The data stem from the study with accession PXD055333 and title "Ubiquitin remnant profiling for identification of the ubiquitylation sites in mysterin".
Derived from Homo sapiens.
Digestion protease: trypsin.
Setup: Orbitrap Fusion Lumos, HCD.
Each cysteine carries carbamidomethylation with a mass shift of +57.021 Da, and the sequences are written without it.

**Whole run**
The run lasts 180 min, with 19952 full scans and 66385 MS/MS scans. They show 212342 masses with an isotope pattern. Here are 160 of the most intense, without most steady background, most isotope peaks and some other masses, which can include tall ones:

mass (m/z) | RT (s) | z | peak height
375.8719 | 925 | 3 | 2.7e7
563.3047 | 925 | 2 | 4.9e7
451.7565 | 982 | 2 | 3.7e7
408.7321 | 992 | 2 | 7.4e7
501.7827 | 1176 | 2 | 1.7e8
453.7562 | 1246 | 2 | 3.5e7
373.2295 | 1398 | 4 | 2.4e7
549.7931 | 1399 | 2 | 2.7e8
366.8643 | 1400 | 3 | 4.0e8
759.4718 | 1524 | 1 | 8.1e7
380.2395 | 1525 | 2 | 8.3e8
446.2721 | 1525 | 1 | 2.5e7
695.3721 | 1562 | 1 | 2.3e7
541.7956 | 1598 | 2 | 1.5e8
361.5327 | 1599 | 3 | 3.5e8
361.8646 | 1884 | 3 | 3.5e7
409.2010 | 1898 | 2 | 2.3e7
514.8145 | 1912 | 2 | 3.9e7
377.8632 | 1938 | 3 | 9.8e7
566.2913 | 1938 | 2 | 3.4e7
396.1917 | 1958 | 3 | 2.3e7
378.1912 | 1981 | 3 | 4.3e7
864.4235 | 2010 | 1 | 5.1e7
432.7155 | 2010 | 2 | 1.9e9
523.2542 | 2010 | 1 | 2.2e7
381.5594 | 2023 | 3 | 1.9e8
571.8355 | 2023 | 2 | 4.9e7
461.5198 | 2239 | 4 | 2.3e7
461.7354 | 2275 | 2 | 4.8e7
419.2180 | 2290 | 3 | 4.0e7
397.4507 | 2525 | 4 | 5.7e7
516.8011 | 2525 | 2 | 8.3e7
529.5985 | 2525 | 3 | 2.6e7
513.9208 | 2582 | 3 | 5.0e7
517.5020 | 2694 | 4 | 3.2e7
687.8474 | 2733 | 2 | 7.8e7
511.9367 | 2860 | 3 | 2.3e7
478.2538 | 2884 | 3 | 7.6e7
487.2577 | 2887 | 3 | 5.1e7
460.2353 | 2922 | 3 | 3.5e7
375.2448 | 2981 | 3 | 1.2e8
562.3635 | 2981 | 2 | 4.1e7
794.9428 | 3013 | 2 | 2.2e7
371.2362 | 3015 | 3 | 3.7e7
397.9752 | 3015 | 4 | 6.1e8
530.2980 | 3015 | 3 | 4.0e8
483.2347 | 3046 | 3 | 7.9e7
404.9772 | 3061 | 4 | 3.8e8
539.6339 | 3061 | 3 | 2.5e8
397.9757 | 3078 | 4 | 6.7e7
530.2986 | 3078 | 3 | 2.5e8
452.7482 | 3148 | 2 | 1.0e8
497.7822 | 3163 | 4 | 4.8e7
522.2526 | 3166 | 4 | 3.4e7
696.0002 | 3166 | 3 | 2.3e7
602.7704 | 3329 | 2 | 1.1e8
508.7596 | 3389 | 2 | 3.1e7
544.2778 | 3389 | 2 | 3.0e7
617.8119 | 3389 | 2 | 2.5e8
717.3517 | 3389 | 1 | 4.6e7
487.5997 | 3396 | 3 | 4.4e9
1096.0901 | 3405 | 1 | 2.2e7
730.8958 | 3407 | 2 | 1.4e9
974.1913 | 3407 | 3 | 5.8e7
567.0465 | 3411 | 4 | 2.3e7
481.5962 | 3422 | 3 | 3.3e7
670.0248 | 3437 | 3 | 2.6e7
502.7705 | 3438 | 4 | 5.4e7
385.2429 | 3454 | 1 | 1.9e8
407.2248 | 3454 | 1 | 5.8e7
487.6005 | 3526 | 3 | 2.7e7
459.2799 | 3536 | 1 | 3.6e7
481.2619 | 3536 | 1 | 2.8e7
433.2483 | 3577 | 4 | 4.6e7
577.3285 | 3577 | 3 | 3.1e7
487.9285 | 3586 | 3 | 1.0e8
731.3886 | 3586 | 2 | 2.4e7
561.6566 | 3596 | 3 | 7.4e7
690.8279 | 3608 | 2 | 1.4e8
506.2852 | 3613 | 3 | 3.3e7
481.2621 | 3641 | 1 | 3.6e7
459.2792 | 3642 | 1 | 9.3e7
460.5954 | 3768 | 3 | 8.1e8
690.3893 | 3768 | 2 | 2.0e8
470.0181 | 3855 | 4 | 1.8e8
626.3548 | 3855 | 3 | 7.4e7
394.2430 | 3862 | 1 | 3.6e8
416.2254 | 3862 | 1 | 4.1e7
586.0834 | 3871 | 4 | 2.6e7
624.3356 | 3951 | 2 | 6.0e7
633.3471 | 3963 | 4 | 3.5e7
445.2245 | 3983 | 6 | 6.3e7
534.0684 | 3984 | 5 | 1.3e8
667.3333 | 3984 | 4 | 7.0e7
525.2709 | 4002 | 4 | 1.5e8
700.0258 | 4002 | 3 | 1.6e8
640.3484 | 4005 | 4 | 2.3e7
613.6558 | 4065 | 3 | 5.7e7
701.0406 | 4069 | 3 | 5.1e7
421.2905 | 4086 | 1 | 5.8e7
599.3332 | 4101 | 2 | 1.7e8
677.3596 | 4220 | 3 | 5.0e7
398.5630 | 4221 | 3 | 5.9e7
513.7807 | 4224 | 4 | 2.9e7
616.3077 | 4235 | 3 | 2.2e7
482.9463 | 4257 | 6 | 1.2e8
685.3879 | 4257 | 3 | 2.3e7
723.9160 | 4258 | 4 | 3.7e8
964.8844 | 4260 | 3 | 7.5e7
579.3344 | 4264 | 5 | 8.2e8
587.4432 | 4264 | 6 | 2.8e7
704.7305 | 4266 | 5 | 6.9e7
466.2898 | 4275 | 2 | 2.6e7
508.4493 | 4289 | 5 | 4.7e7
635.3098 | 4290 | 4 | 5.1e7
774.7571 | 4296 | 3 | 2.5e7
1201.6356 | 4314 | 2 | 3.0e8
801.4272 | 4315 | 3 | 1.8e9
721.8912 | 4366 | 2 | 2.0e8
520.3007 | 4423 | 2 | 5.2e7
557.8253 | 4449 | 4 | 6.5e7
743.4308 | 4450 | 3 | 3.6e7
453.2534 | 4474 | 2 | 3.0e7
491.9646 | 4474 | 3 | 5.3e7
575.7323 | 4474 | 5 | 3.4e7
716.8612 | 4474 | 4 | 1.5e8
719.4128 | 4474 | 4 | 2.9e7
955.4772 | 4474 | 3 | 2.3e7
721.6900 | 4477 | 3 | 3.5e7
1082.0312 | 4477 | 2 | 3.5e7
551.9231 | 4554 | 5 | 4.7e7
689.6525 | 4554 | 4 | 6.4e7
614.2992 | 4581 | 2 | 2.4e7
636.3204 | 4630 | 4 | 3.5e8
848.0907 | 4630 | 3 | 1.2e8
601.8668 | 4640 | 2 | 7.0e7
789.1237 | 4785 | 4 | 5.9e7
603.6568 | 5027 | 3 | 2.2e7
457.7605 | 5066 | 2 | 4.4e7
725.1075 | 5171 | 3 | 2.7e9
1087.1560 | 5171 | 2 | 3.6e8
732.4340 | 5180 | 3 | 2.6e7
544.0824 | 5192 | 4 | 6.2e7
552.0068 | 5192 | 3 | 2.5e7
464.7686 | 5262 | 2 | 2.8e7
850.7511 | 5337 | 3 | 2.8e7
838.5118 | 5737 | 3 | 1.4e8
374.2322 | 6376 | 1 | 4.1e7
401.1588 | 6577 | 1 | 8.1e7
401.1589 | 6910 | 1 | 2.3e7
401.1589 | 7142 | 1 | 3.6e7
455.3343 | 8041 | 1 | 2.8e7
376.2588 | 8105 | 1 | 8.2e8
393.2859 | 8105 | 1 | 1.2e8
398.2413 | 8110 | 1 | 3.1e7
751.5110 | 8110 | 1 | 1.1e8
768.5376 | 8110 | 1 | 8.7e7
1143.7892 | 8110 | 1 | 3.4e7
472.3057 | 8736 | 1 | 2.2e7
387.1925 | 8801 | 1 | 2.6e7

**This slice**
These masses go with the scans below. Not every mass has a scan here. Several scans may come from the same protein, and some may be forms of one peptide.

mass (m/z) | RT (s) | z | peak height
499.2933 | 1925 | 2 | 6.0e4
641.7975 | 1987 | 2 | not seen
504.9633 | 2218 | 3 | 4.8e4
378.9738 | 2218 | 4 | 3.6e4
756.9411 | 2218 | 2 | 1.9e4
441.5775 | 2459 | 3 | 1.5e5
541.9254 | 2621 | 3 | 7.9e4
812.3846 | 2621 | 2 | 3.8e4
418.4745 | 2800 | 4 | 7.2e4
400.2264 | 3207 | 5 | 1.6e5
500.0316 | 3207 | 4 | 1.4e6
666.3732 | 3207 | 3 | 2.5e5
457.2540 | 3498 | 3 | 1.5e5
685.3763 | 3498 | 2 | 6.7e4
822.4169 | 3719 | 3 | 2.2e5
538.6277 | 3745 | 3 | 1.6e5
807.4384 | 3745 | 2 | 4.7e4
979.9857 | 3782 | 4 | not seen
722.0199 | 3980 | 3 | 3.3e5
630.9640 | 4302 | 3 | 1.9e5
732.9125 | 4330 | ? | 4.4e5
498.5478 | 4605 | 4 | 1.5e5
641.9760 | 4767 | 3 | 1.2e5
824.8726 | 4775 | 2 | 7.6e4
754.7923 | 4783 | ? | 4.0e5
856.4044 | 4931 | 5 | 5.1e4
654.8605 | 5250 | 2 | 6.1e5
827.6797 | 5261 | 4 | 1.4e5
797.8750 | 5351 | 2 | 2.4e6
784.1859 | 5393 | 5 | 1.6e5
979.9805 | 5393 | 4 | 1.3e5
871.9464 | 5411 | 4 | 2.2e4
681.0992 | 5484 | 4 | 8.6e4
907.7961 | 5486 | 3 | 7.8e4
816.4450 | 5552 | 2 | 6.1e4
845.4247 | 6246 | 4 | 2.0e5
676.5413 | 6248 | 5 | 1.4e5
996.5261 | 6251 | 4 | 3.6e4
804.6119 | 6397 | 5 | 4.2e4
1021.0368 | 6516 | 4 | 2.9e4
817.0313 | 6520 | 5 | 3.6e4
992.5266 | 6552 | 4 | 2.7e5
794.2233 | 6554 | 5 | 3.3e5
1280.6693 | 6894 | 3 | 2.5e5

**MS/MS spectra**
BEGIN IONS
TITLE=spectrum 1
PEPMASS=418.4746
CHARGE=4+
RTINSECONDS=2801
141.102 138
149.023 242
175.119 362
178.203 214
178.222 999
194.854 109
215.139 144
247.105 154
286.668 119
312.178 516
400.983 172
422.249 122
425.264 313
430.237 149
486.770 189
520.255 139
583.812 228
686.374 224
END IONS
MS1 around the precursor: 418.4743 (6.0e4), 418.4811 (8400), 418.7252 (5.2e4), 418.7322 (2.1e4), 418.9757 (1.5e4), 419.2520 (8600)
Best candidate: IEYVHTK(gg)NFIHR, probability 0.65; or IEYVHTK(gg)NFLHR, probability 0.30
Protein: Casein kinase I isoform alpha (CSNK1A1, P48729) (or a close relative)
Fragment matches, taking the likeliest candidate: y1 175.119 | y2 312.178 | y3 425.264 | y4(2+) 286.668 | y5 686.374 | y8(2+) 583.812 | a2 215.139

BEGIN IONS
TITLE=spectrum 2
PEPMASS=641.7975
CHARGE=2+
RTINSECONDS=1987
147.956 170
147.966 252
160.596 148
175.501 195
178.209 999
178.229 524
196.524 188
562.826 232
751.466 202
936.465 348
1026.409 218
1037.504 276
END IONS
Best candidate: MNTGEK(gg)TTMR, probability 0.60
Protein: Syntaxin-binding protein 1 (STXBP1, P61764), if the peptide is right
Fragment matches: y7 936.465 | y8 1037.504

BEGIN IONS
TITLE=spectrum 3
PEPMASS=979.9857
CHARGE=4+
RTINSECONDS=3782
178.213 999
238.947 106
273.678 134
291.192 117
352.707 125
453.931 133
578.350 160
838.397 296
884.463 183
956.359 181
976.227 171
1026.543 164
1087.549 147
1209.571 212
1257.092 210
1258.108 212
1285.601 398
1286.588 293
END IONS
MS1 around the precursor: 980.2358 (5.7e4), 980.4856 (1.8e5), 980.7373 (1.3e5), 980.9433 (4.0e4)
Best candidate: NRPPLPAGTNSK(gg)GPPDFSSDEEREPTPVLGSGAAAAGR, probability 0.60
Protein: Lamina-associated polypeptide 2, isoforms beta/gamma (TMPO, P42167), if the peptide is right
Fragment matches: y25(2+) 1257.092 | y25(3+) 838.397 | y26(2+) 1285.601 | b11-18 1087.549

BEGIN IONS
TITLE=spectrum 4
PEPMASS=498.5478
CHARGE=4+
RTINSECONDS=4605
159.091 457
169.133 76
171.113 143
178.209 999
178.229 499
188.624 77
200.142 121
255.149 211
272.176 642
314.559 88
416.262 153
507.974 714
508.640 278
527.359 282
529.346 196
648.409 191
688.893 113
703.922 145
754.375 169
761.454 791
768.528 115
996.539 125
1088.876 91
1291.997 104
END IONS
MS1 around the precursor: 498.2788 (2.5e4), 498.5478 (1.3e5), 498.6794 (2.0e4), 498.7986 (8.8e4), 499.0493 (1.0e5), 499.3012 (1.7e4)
Best candidate: GLWIPEGEK(gg)VKIPVAIK, probability 0.75; or GLWIPEGEKVK(gg)IPVAIK, probability 0.10
Protein: Epidermal growth factor receptor (EGFR, P00533)
Fragment matches, taking the likeliest candidate: y5 527.359 | y7 768.528 | y11(2+) 648.409 | y13(2+) 761.454 | y13(3+) 507.974 | b2 171.113 | y12-18(2+) 703.922 | int. PEGEK(gg)V 754.375 | imm W 159.091

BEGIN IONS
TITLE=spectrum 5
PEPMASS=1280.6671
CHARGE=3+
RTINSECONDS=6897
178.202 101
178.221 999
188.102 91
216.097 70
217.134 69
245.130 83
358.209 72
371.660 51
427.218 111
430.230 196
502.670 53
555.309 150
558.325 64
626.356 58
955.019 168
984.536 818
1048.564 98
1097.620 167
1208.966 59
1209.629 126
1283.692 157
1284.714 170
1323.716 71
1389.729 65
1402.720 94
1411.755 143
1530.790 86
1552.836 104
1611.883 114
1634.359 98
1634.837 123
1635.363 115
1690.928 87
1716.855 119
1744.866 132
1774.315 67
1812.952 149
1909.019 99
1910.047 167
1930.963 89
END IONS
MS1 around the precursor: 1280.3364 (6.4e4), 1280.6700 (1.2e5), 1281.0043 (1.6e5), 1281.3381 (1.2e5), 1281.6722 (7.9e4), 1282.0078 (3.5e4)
Best candidate: NTPFLYDLVMTHALQWPSLTVQWLPEVTKPEGK as its M+1 isotope, probability 0.80
Protein: Histone-binding protein RBBP7 (RBBP7, Q16576), if the peptide is right
Fragment matches: y4 430.230 | y5 558.325 | y9 984.536 | y10 1097.620 | y11 1283.692 | y12 1411.755 | y14 1611.883 | y17 1909.019 | y17(2+) 955.019 | b2 216.097 | b15 1744.866 | b16 1930.963 | a2 188.102 | int. PEVT 427.218 | int. PEVTK 555.309

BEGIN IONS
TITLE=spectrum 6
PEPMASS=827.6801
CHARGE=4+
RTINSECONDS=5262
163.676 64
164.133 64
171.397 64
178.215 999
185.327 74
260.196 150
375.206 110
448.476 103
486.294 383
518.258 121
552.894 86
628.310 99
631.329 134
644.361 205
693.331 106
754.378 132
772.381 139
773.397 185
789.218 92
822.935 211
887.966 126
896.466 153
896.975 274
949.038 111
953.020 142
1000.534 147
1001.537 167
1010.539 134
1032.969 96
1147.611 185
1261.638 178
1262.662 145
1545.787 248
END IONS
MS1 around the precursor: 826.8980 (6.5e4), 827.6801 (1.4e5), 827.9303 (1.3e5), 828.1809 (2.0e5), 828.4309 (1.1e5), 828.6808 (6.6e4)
Best candidate: QKVEGTEPTTAFNLFVGNLNFNK(gg)SAPELK, probability 0.90
Protein: Nucleolin (NCL, P19338)
Fragment matches: y2 260.196 | y4 486.294 | y6 644.361 | y8 1000.534 | y9 1147.611 | y10 1261.638 | y10(2+) 631.329 | y13 1545.787 | y13(2+) 773.397 | y14(2+) 822.935 | y15(2+) 896.466 | y16(2+) 953.020 | b7 772.381 | y15-17(2+) 887.966 | y17-17(2+) 1001.537 | b7-18 754.378 | b13-18(2+) 693.331 | int. PTTAF 518.258 | y15(2+) M+1 896.975

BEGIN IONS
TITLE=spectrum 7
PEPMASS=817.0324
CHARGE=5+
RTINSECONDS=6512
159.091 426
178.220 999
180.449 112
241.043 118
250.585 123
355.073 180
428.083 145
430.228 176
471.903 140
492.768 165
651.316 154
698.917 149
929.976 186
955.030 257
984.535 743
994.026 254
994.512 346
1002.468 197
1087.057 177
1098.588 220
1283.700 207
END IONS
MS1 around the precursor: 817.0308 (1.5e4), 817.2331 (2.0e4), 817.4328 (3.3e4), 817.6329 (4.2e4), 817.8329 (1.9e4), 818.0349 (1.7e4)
Best candidate: K(gg)NTPFLYDLVMTHALQWPSLTVQWLPEVTKPEGK, probability 0.60
Protein: Histone-binding protein RBBP7 (RBBP7, Q16576), if the peptide is right
Fragment matches: y4 430.228 | y9 984.535 | y9(2+) 492.768 | y11 1283.700 | y17(2+) 955.030 | b15(2+) 929.976 | b16(2+) 994.026 | b17(2+) 1087.057 | imm W 159.091

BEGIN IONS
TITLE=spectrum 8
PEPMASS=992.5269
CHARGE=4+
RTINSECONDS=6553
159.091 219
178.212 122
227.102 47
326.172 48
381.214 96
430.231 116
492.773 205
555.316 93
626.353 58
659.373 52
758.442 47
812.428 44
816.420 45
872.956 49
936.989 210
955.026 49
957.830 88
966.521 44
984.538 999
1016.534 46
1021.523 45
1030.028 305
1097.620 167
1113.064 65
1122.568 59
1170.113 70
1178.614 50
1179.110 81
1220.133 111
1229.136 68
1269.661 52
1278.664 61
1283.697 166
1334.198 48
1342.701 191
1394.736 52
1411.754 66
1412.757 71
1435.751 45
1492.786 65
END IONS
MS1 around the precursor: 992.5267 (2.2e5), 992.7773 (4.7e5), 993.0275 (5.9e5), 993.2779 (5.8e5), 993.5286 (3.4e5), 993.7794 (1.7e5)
Best candidate: KNTPFLYDLVMTHALQWPSLTVQWLPEVTKPEGK, probability 0.90
Protein: Histone-binding protein RBBP7 (RBBP7, Q16576)
Fragment matches: y4 430.231 | y6 659.373 | y7 758.442 | y9 984.538 | y9(2+) 492.773 | y10 1097.620 | y11 1283.697 | y12 1411.754 | y17(2+) 955.026 | b14(2+) 816.420 | b15(2+) 872.956 | b16(2+) 936.989 | b17(2+) 1030.028 | b20(2+) 1178.614 | b21(2+) 1229.136 | b22(2+) 1278.664 | b23(2+) 1342.701 | b24(2+) 1435.751 | y9-18 966.521 | y12-17 1394.736 | b17-17(2+) 1021.523 | b19-18(2+) 1113.064 | b21-18(2+) 1220.133 | b22-18(2+) 1269.661 | b23-17(2+) 1334.198 | int. PE 227.102 | int. PEV 326.172 | int. PEVTK 555.316 | int. PSLTVQ 626.353 | imm W 159.091 | b20(2+) M+1 1179.110 | y12 M+1 1412.757

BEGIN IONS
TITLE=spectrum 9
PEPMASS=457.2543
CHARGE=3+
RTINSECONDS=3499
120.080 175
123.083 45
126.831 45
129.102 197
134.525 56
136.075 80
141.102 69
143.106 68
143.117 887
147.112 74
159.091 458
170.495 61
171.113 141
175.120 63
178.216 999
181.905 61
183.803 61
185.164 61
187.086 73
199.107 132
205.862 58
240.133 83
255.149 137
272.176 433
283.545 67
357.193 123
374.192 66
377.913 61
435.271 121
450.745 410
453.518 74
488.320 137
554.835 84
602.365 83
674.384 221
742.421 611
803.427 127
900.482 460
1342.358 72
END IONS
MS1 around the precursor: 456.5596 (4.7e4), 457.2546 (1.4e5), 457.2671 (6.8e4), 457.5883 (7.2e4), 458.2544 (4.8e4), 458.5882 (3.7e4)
Best candidate: GLWIPEGEK(gg)VK, probability 0.99
Protein: Epidermal growth factor receptor (EGFR, P00533)
Fragment matches: y1 147.112 | y3 488.320 | y5 674.384 | y6 803.427 | y7 900.482 | y7(2+) 450.745 | b2 171.113 | b3 357.193 | y1-18 129.102 | a2 143.117 | imm W 159.091

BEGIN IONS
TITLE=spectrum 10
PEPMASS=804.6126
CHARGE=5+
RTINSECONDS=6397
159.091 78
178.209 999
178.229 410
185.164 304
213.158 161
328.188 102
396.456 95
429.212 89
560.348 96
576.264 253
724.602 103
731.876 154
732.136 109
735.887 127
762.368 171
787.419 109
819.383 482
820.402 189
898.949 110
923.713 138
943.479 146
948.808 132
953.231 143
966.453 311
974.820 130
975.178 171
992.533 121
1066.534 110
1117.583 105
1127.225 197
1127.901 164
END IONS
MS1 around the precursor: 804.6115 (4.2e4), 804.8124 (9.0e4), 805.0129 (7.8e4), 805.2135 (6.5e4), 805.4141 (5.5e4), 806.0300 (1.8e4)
Best candidate: IVDAK(gg)AIFTGHSAVVEDVAWHLLHESLFGSVADDQK, probability 0.60
Protein: Histone-binding protein RBBP7 (RBBP7, Q16576), if the peptide is right
Fragment matches: y5 576.264 | y7 762.368 | y8 819.383 | y9 966.453 | b2 213.158 | b3 328.188 | a2 185.164 | int. DAK(gg) 429.212 | imm W 159.091

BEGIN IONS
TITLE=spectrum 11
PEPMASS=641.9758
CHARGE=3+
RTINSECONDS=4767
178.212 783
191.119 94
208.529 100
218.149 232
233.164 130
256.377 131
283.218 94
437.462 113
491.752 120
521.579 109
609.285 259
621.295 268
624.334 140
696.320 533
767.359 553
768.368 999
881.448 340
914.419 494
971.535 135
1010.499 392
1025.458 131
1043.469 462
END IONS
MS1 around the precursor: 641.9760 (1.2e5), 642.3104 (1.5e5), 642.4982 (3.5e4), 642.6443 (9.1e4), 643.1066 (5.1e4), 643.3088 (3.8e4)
Best candidate: SK(gg)GYAFIEFASFEDAK, probability 0.99
Protein: Nucleolin (NCL, P19338)
Fragment matches: y2 218.149 | y5 609.285 | y6 696.320 | y7 767.359 | y8 914.419 | y9 1043.469 | b5 621.295 | b6 768.368 | b7 881.448 | b8 1010.499 | y9-18 1025.458

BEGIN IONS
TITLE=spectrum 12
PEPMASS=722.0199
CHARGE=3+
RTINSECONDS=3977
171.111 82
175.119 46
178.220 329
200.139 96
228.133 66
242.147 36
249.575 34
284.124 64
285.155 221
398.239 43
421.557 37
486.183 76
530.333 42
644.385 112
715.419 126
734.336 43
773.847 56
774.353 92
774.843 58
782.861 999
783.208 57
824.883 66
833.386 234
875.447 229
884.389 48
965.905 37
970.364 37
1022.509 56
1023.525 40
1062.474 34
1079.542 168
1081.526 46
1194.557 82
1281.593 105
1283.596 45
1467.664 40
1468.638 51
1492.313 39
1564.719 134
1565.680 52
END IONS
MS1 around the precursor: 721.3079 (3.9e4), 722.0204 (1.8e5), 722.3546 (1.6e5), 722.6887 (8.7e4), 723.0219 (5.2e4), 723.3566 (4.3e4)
Best candidate: GLNLTTPGESDGFCANK(gg)LR, probability 0.99
Protein: Coronin-7 (CORO7, P57737)
Fragment matches: y1 175.119 | y4 644.385 | y5 715.419 | y6 875.447 | y7 1022.509 | y8 1079.542 | y9 1194.557 | y10 1281.593 | y12 1467.664 | y12(2+) 734.336 | y13 1564.719 | y13(2+) 782.861 | y14(2+) 833.386 | b2 171.111 | b3 285.155 | b4 398.239 | y13-18(2+) 773.847 | y13-17(2+) 774.353 | int. LN-28 200.139 | int. LN 228.133 | int. PGE 284.124 | int. PGESD 486.183

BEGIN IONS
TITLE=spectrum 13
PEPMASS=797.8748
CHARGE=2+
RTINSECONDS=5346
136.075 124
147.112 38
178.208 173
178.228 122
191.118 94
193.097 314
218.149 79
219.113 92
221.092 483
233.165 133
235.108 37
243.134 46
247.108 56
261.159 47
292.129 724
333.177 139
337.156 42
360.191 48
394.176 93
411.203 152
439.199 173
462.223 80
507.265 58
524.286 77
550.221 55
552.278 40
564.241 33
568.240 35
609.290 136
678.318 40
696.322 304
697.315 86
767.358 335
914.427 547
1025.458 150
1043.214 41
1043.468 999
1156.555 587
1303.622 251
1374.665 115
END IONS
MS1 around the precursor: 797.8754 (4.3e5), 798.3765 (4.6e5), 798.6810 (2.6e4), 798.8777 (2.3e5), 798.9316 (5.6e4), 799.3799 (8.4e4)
Compared with scan 11, this peptide measures about 329.17 Da lighter. The peaks in common include scan 11's y2, y5, y6, y7, y8 and y9. Moved by the same mass: scan 11's b5 to 292.129 (b3 here), b6 to 439.199 (b4 here), b7 to 552.278 (b5 here).
Best candidate: GYAFIEFASFEDAK, probability 0.99
Protein: Nucleolin (NCL, P19338)
Fragment matches: y1 147.112 | y2 218.149 | y3 333.177 | y4 462.223 | y5 609.290 | y6 696.322 | y7 767.358 | y8 914.427 | y9 1043.468 | y10 1156.555 | y11 1303.622 | y12 1374.665 | b2 221.092 | b3 292.129 | b4 439.199 | b5 552.278 | y6-18 678.318 | y9-18 1025.458 | a2 193.097 | a4 411.203 | a5 524.286 | int. AF-28 191.118 | int. AF 219.113 | int. FI-28 233.165 | int. YA 235.108 | int. IE 243.134 | int. FI 261.159 | imm Y 136.075

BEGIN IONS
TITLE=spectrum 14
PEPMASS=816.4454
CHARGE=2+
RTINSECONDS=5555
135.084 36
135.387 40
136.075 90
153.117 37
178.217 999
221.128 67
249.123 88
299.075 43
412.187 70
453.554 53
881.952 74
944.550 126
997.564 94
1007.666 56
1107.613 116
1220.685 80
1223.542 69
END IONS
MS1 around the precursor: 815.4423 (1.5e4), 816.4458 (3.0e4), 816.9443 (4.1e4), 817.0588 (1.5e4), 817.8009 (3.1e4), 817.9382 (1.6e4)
Best candidate: TFYLYTVNILSAAR, probability 0.90
Protein: DNA-directed RNA polymerase III subunit RPC3 (POLR3C, Q9BUI4)
Fragment matches: y9 944.550 | y10 1107.613 | b2 249.123 | b3 412.187 | a2 221.128 | imm Y 136.075

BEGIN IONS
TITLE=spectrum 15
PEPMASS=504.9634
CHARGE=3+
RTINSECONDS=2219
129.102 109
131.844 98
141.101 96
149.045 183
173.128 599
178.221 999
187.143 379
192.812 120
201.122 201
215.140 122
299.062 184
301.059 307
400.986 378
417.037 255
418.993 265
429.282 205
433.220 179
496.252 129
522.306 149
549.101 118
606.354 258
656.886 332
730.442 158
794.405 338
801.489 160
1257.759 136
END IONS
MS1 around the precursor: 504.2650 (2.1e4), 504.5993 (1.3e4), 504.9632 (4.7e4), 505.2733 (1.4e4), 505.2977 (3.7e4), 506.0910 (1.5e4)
Best candidate: TVTPAK(gg)AVTTPGKK, probability 0.90
Protein: Nucleolin (NCL, P19338)
Fragment matches: y4 429.282 | y4(2+) 215.140 | y7 730.442 | y8 801.489 | y9(2+) 522.306 | y11(2+) 606.354 | y12(2+) 656.886 | b2 201.122 | y1-18 129.102 | a2 173.128

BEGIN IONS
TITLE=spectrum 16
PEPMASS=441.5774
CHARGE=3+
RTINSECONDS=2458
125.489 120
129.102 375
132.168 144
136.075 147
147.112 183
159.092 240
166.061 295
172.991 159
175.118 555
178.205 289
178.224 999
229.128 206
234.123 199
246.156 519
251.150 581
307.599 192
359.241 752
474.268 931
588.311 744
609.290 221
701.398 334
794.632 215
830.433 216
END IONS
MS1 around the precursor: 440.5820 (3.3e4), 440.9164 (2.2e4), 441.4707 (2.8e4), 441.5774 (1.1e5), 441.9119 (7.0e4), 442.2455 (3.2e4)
Best candidate: IHK(gg)ELNDLAR, probability 0.99
Protein: Ubiquitin-conjugating enzyme E2 D2 (UBE2D2, P62837)
Fragment matches: y1 175.118 | y2 246.156 | y3 359.241 | y4 474.268 | y5 588.311 | y6 701.398 | y7 830.433 | b2 251.150 | y2-17 229.128

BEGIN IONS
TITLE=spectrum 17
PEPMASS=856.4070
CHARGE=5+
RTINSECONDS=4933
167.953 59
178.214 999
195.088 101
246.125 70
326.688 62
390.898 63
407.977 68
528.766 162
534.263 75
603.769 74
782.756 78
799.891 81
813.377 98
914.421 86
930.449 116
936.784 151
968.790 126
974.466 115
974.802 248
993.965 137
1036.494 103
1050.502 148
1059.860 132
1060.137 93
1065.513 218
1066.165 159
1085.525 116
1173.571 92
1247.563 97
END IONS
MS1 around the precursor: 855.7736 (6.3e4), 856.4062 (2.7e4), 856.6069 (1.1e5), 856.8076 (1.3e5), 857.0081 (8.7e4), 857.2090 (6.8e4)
Best candidate: GHQK(gg)EGYGLSWNSNLSGHLLSASDDHTVCLWDINAGPK, probability 0.60
Protein: Histone-binding protein RBBP7 (RBBP7, Q16576), if the peptide is right
Fragment matches: y10 1173.571 | y27(3+) 974.466 | y28(3+) 1036.494 | y29(3+) 1065.513 | b2 195.088 | b7 914.421 | y27(3+) M+1 974.802

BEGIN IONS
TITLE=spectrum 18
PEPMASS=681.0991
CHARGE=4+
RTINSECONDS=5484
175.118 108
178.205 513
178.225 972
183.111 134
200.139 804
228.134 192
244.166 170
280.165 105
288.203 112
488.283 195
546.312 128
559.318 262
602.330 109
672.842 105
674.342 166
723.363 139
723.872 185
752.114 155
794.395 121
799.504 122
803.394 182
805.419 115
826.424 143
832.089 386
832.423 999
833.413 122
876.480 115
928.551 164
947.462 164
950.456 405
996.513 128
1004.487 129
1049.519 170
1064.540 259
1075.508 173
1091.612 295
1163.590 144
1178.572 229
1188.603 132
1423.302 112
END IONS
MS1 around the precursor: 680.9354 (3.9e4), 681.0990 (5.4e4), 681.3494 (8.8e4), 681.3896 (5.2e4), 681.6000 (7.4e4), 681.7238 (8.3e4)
Best candidate: NLPYK(gg)VTQDELKEVFEDAAEIR, probability 0.65; or NLPYKVTQDELK(gg)EVFEDAAEIR, probability 0.35
Protein: Nucleolin (NCL, P19338)
Fragment matches, taking the likeliest candidate: y1 175.118 | y2 288.203 | y4 488.283 | y5 559.318 | y5(2+) 280.165 | y6 674.342 | y7 803.394 | y8 950.456 | y9 1049.519 | y10 1178.572 | y14(2+) 832.423 | y17(2+) 996.513 | y20(3+) 832.089 | b2 228.134 | a2 200.139 | int. PYK(gg)V 602.330

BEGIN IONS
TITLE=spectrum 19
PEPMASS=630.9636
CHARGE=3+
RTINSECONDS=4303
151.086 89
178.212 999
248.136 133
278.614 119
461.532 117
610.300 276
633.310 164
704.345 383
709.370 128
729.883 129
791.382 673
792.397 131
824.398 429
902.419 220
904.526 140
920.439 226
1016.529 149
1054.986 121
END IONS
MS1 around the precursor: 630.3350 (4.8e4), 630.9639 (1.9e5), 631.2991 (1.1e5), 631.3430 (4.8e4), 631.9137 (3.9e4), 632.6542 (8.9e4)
Best candidate: K(gg)FGYVDFESAEDLEK, probability 0.99
Protein: Nucleolin (NCL, P19338)
Fragment matches: y5 633.310 | y6 704.345 | y7 791.382 | b4 610.300 | b5 709.370 | b6 824.398 | y8-18 902.419

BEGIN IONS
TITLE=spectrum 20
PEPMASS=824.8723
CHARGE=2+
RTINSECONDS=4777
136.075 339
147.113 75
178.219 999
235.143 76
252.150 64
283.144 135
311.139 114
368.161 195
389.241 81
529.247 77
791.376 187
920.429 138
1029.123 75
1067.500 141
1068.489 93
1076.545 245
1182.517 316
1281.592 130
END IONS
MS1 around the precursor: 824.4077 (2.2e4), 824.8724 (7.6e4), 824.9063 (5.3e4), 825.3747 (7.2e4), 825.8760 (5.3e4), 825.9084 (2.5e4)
Best candidate: FGYVDFESAEDLEK, probability 0.99
Protein: Nucleolin (NCL, P19338)
Fragment matches: y1 147.113 | y3 389.241 | y7 791.376 | y8 920.429 | y9 1067.500 | y10 1182.517 | y11 1281.592 | b3 368.161 | imm Y 136.075

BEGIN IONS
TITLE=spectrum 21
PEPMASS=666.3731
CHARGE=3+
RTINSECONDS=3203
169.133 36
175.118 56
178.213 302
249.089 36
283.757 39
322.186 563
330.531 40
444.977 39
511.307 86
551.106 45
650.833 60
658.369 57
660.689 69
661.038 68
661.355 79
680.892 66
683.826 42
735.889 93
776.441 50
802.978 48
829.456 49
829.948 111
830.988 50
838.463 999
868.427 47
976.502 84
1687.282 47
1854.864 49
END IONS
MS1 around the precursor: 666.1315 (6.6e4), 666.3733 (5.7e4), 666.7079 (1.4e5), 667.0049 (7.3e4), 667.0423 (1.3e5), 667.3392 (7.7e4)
Best candidate: RPIK(gg)GAAGRPLELSDFR, probability 0.90
Protein: Lamina-associated polypeptide 2, isoforms beta/gamma (TMPO, P42167)
Fragment matches: y1 175.118 | y2 322.186 | y8 976.502 | b9(2+) 511.307 | b12(2+) 680.892 | b15(2+) 838.463 | b15-18(2+) 829.456 | b15-17(2+) 829.948 | prec-17(3+) 660.689

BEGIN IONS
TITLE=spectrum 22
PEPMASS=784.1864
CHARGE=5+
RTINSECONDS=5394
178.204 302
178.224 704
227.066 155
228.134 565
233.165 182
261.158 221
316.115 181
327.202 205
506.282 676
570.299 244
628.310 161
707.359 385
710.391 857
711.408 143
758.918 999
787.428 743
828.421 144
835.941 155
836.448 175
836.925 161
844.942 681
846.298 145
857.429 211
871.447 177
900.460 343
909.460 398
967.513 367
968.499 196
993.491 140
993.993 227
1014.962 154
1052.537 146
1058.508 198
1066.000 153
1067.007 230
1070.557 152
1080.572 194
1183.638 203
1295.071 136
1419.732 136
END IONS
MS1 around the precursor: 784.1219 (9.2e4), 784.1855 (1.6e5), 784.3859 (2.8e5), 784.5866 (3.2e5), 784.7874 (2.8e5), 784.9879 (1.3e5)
Best candidate: LNVWDLSK(gg)IGEEQSAEDAEDGPPELLFIHGGHTAK, probability 0.99
Protein: Histone-binding protein RBBP7 (RBBP7, Q16576)
Fragment matches: y6 570.299 | y7 707.359 | y9 967.513 | y13(2+) 710.391 | y14(2+) 758.918 | y14(3+) 506.282 | y15(2+) 787.428 | y16(2+) 844.942 | y17(2+) 909.460 | y20(2+) 1067.007 | b2 228.134 | b3 327.202 | b5 628.310 | b7 828.421 | b8 1070.557 | b9 1183.638 | b14(2+) 857.429 | y16-18(2+) 835.941 | y17-18(2+) 900.460 | y19-18(2+) 993.491 | y19-17(2+) 993.993 | y20-17(2+) 1058.508 | b8-18 1052.537 | int. LF-28 233.165 | int. LF 261.158 | int. GEE 316.115 | y16-18(2+) M+1 836.448

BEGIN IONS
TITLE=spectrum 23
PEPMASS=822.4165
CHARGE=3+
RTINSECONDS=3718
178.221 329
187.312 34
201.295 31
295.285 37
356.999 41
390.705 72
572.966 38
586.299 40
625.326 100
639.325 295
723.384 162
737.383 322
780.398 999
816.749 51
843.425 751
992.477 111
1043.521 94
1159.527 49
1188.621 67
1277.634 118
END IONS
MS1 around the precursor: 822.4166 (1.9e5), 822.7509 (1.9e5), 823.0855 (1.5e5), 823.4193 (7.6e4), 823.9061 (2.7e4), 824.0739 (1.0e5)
Best candidate: GRAELVCLSGPHPVPDPPGPEGAR, probability 0.60
Protein: Esterase OVCA2 (OVCA2, Q8WZ82), if the peptide is right
Fragment matches: y6 586.299 | y8 780.398 | y8(2+) 390.705 | y10 992.477 | y12 1188.621 | b10 1043.521 | b12 1277.634 | b12(2+) 639.325 | b14(2+) 737.383 | b16(2+) 843.425 | prec-17(3+) 816.749

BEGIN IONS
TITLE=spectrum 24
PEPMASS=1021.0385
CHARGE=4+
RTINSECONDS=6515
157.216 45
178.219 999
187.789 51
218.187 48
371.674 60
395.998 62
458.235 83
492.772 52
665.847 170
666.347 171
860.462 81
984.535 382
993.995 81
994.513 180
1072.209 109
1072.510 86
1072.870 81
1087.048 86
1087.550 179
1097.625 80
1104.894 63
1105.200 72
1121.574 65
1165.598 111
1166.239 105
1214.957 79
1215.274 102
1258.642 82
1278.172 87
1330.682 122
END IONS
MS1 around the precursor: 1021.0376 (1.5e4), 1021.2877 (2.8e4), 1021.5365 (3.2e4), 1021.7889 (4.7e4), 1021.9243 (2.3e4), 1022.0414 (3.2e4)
Against scan 8, the neutral mass is about 114.05 Da heavier. The peaks in common include scan 8's y9, y9(2+) and y10. Moved by the same mass, divided by the ion's charge: scan 8's b17(2+) to 1087.048.
Best candidate: K(gg)NTPFLYDLVMTHALQWPSLTVQWLPEVTKPEGK, probability 0.60
Protein: Histone-binding protein RBBP7 (RBBP7, Q16576), if the peptide is right
Fragment matches: y9 984.535 | y9(2+) 492.772 | y10 1097.625 | b3 458.235 | b17(2+) 1087.048 | b17(2+) M+1 1087.550

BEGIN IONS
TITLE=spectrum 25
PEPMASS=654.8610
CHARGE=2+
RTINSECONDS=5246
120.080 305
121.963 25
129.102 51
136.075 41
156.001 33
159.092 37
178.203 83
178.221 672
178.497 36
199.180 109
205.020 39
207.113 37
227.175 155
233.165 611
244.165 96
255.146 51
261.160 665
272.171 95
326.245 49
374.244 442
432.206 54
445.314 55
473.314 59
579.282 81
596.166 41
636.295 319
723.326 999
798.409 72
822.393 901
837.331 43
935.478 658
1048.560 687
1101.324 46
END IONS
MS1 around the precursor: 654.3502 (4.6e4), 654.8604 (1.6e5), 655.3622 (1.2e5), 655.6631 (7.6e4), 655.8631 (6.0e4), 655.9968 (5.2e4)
Best candidate: FILLVSGFCPR, probability 0.99
Protein: Esterase OVCA2 (OVCA2, Q8WZ82)
Fragment matches: y2 272.171 | y3 432.206 | y5 636.295 | y6 723.326 | y7 822.393 | y8 935.478 | y9 1048.560 | b2 261.160 | b3 374.244 | y2-17 255.146 | a2 233.165 | int. IL-28 199.180 | int. IL 227.175 | int. LLV 326.245 | imm F 120.080

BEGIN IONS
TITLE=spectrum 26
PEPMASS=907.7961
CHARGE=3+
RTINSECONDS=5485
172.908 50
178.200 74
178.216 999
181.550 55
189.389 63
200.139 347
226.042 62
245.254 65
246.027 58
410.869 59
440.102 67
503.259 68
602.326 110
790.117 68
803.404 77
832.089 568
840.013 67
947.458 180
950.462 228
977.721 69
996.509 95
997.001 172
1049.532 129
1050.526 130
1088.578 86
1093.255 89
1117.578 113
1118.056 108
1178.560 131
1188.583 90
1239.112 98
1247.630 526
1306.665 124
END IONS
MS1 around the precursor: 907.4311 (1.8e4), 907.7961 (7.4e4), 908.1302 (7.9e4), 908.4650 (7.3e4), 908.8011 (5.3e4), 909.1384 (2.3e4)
Best candidate: NLPYK(gg)VTQDELKEVFEDAAEIR, probability 0.85
Protein: Nucleolin (NCL, P19338)
Fragment matches: y7 803.404 | y8 950.462 | y9 1049.532 | y10 1178.560 | y11 1306.665 | y17(2+) 996.509 | y18(2+) 1117.578 | y20(2+) 1247.630 | y20(3+) 832.089 | y20-17(2+) 1239.112 | a2 200.139

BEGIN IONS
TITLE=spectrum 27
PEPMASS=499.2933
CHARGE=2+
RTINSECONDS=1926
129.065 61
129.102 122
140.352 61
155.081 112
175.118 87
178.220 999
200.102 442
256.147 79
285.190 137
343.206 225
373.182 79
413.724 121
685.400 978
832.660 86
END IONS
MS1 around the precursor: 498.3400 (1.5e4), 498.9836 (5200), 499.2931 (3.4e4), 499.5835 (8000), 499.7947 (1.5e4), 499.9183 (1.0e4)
Best candidate: GAAIPAK(gg)GAK, probability 0.75
Protein: Nucleolin (NCL, P19338), if the peptide is right
Fragment matches: y6 685.400 | y6(2+) 343.206 | b2 129.065 | b3 200.102 | y1-18 129.102

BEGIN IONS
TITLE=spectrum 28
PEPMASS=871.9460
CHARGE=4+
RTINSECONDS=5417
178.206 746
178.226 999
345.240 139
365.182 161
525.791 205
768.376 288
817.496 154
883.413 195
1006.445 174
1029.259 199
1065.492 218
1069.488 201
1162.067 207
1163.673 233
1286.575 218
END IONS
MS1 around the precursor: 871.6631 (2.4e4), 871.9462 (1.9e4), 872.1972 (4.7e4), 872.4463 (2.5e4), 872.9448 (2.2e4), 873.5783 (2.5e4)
Best candidate: K(gg)PGRLPDTALPTLQN(deam)GAAVTDLAWDPFDPHR, probability 0.55
Protein: Coronin-7 (CORO7, P57737), if the peptide is right
Fragment matches: y6 768.376 | y7 883.413 | y8 1069.488 | b9(2+) 525.791 | b10 1163.673

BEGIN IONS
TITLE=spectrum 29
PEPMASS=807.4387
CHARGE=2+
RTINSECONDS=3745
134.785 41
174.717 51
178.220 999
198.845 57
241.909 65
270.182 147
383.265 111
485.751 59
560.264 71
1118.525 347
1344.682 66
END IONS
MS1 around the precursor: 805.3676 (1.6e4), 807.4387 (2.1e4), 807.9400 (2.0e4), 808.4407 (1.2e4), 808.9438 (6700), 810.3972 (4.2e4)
Best candidate: GLVLLPK(gg)TECDVR, probability 0.90
Protein: Coronin-7 (CORO7, P57737)
Fragment matches: y8 1118.525 | y10 1344.682 | b3 270.182 | b4 383.265

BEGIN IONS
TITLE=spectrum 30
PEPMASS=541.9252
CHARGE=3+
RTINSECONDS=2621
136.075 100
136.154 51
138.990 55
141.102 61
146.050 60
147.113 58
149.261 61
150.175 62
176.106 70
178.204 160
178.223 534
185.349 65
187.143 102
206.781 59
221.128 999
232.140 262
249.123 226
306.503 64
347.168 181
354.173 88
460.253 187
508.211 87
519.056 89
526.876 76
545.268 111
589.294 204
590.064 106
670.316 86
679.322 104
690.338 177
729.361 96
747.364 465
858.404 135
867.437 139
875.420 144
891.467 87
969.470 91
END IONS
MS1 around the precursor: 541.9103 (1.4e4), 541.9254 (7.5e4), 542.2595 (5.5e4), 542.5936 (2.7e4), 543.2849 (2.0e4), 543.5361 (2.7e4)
Best candidate: TFEEK(gg)QGTEIDGR, probability 0.99
Protein: Nucleolin (NCL, P19338)
Fragment matches: y2 232.140 | y3 347.168 | y4 460.253 | y5 589.294 | y6 690.338 | y7 747.364 | y8 875.420 | b2 249.123 | y11-18(2+) 679.322 | a2 221.128

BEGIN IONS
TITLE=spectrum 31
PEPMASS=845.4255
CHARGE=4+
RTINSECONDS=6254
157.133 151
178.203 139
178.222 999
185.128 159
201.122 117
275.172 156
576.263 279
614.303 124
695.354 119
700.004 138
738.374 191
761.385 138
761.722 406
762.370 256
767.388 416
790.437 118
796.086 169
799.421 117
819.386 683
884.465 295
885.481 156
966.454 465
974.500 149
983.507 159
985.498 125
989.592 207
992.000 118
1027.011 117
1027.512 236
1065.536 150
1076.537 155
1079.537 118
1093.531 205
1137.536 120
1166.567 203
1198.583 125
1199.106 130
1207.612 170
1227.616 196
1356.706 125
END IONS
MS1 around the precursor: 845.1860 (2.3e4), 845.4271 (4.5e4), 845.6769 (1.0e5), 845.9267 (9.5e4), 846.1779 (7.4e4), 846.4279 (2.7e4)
Best candidate: AIFTGHSAVVEDVAWHLLHESLFGSVADDQK, probability 0.90
Protein: Histone-binding protein RBBP7 (RBBP7, Q16576)
Fragment matches: y2 275.172 | y5 576.263 | y7 762.370 | y8 819.386 | y9 966.454 | y10 1079.537 | y11 1166.567 | y18(2+) 1027.011 | y19(2+) 1076.537 | y21(2+) 1198.583 | y29(3+) 1065.536 | b2 185.128 | b9 884.465 | b12 1227.616 | b12(2+) 614.303 | b19(3+) 695.354 | b20(3+) 738.374 | b21(3+) 767.388 | a2 157.133 | int. SL 201.122 | y18(2+) M+1 1027.512

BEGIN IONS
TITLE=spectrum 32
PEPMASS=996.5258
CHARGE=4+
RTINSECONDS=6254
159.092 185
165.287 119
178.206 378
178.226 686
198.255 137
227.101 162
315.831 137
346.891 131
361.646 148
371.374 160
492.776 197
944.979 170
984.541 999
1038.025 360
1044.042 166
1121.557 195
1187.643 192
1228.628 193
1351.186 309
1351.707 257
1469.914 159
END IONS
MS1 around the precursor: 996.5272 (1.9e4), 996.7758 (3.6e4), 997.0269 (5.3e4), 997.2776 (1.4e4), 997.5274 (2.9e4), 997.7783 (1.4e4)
Compared with scan 8, this peptide measures about 16.00 Da heavier. The peaks in common include scan 8's y9 and y9(2+). Moved by the same mass, divided by the ion's charge: scan 8's b16(2+) to 944.979, b17(2+) to 1038.025.
Best candidate: KNTPFLYDLVM(ox)THALQWPSLTVQWLPEVTKPEGK, probability 0.60
Protein: Histone-binding protein RBBP7 (RBBP7, Q16576), if the peptide is right
Fragment matches: y9 984.541 | y9(2+) 492.776 | b16(2+) 944.979 | b17(2+) 1038.025 | b19-17(2+) 1121.557 | b21-17(2+) 1228.628 | int. PE 227.101 | imm W 159.092

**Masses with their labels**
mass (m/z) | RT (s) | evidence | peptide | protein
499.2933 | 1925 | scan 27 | GAAIPAK(gg)GAK (uncertain) | NCL, if the peptide is right
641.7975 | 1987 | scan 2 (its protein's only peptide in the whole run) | MNTGEK(gg)TTMR (uncertain) | STXBP1, if the peptide is right (rests on one peptide)
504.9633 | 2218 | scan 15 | TVTPAK(gg)AVTTPGKK | NCL
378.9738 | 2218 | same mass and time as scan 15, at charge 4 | TVTPAK(gg)AVTTPGKK | NCL
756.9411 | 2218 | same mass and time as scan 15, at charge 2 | TVTPAK(gg)AVTTPGKK | NCL
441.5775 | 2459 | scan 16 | IHK(gg)ELNDLAR | UBE2D2
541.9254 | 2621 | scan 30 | TFEEK(gg)QGTEIDGR | NCL
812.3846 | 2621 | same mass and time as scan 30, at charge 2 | TFEEK(gg)QGTEIDGR | NCL
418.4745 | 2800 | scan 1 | IEYVHTK(gg)NFIHR (I or L uncertain) | CSNK1A1 (or a close relative)
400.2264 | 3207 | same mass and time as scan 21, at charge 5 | RPIK(gg)GAAGRPLELSDFR | TMPO
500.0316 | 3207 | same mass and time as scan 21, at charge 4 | RPIK(gg)GAAGRPLELSDFR | TMPO
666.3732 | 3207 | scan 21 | RPIK(gg)GAAGRPLELSDFR | TMPO
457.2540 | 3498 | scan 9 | GLWIPEGEK(gg)VK | EGFR
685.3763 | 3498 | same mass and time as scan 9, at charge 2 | GLWIPEGEK(gg)VK | EGFR
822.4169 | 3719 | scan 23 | GRAELVCLSGPHPVPDPPGPEGAR (uncertain) | OVCA2, if the peptide is right
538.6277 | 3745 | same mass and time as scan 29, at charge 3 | GLVLLPK(gg)TECDVR | CORO7
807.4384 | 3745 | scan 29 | GLVLLPK(gg)TECDVR | CORO7
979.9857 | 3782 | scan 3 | NRPPLPAGTNSK(gg)GPPDFSSDEEREPTPVLGSGAAAAGR (uncertain) | TMPO, if the peptide is right
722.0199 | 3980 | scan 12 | GLNLTTPGESDGFCANK(gg)LR | CORO7
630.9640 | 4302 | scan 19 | K(gg)FGYVDFESAEDLEK | NCL
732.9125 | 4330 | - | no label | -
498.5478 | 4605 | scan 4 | GLWIPEGEK(gg)VKIPVAIK (site uncertain) | EGFR
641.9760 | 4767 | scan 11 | SK(gg)GYAFIEFASFEDAK | NCL
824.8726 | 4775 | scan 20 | FGYVDFESAEDLEK | NCL
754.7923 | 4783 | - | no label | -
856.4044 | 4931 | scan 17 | GHQK(gg)EGYGLSWNSNLSGHLLSASDDHTVCLWDINAGPK (uncertain) | RBBP7, if the peptide is right
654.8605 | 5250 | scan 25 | FILLVSGFCPR | OVCA2
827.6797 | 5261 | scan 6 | QKVEGTEPTTAFNLFVGNLNFNK(gg)SAPELK | NCL
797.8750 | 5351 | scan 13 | GYAFIEFASFEDAK | NCL
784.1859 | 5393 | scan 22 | LNVWDLSK(gg)IGEEQSAEDAEDGPPELLFIHGGHTAK | RBBP7
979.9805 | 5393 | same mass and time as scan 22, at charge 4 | LNVWDLSK(gg)IGEEQSAEDAEDGPPELLFIHGGHTAK | RBBP7
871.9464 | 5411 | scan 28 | K(gg)PGRLPDTALPTLQN(deam)GAAVTDLAWDPFDPHR (uncertain) | CORO7, if the peptide is right
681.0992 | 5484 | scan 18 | NLPYK(gg)VTQDELKEVFEDAAEIR (site uncertain) | NCL
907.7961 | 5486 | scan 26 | NLPYK(gg)VTQDELKEVFEDAAEIR | NCL
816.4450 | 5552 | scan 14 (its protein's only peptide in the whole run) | TFYLYTVNILSAAR | POLR3C (rests on one peptide)
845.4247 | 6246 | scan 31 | AIFTGHSAVVEDVAWHLLHESLFGSVADDQK | RBBP7
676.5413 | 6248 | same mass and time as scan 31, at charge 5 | AIFTGHSAVVEDVAWHLLHESLFGSVADDQK | RBBP7
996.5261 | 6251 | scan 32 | KNTPFLYDLVM(ox)THALQWPSLTVQWLPEVTKPEGK (uncertain) | RBBP7, if the peptide is right
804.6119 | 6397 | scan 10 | IVDAK(gg)AIFTGHSAVVEDVAWHLLHESLFGSVADDQK (uncertain) | RBBP7, if the peptide is right
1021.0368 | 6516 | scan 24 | K(gg)NTPFLYDLVMTHALQWPSLTVQWLPEVTKPEGK (uncertain) | RBBP7, if the peptide is right
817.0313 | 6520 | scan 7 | K(gg)NTPFLYDLVMTHALQWPSLTVQWLPEVTKPEGK (uncertain) | RBBP7, if the peptide is right
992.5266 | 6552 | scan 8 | KNTPFLYDLVMTHALQWPSLTVQWLPEVTKPEGK | RBBP7
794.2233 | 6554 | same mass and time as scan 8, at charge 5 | KNTPFLYDLVMTHALQWPSLTVQWLPEVTKPEGK | RBBP7
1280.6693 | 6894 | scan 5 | NTPFLYDLVMTHALQWPSLTVQWLPEVTKPEGK as its M+1 isotope (uncertain) | RBBP7, if the peptide is right

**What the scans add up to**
- Scans 4 and 9: 2 peptides of Epidermal growth factor receptor (EGFR, P00533). These scans cover residues 729-745 of its 1210 residues.
- Scans 6, 11, 13, 15, 18, 19, 20, 26 and 30: 8 peptides of Nucleolin (NCL, P19338). These scans cover residues 97-110, 296-324, 348-362, 399-420, 445-457 and 522-537 of its 710 residues. Scan 27 may belong here too.
- Scans 8, 22 and 31: 3 peptides of Histone-binding protein RBBP7 (RBBP7, Q16576). These scans cover residues 25-58, 220-250 and 341-375 of its 425 residues. Scans 5, 7, 10, 17, 24 and 32 may belong here too.
- Scans 12 and 29: 2 peptides of Coronin-7 (CORO7, P57737). These scans cover residues 492-510 and 781-793 of its 925 residues. Scan 28 may belong here too.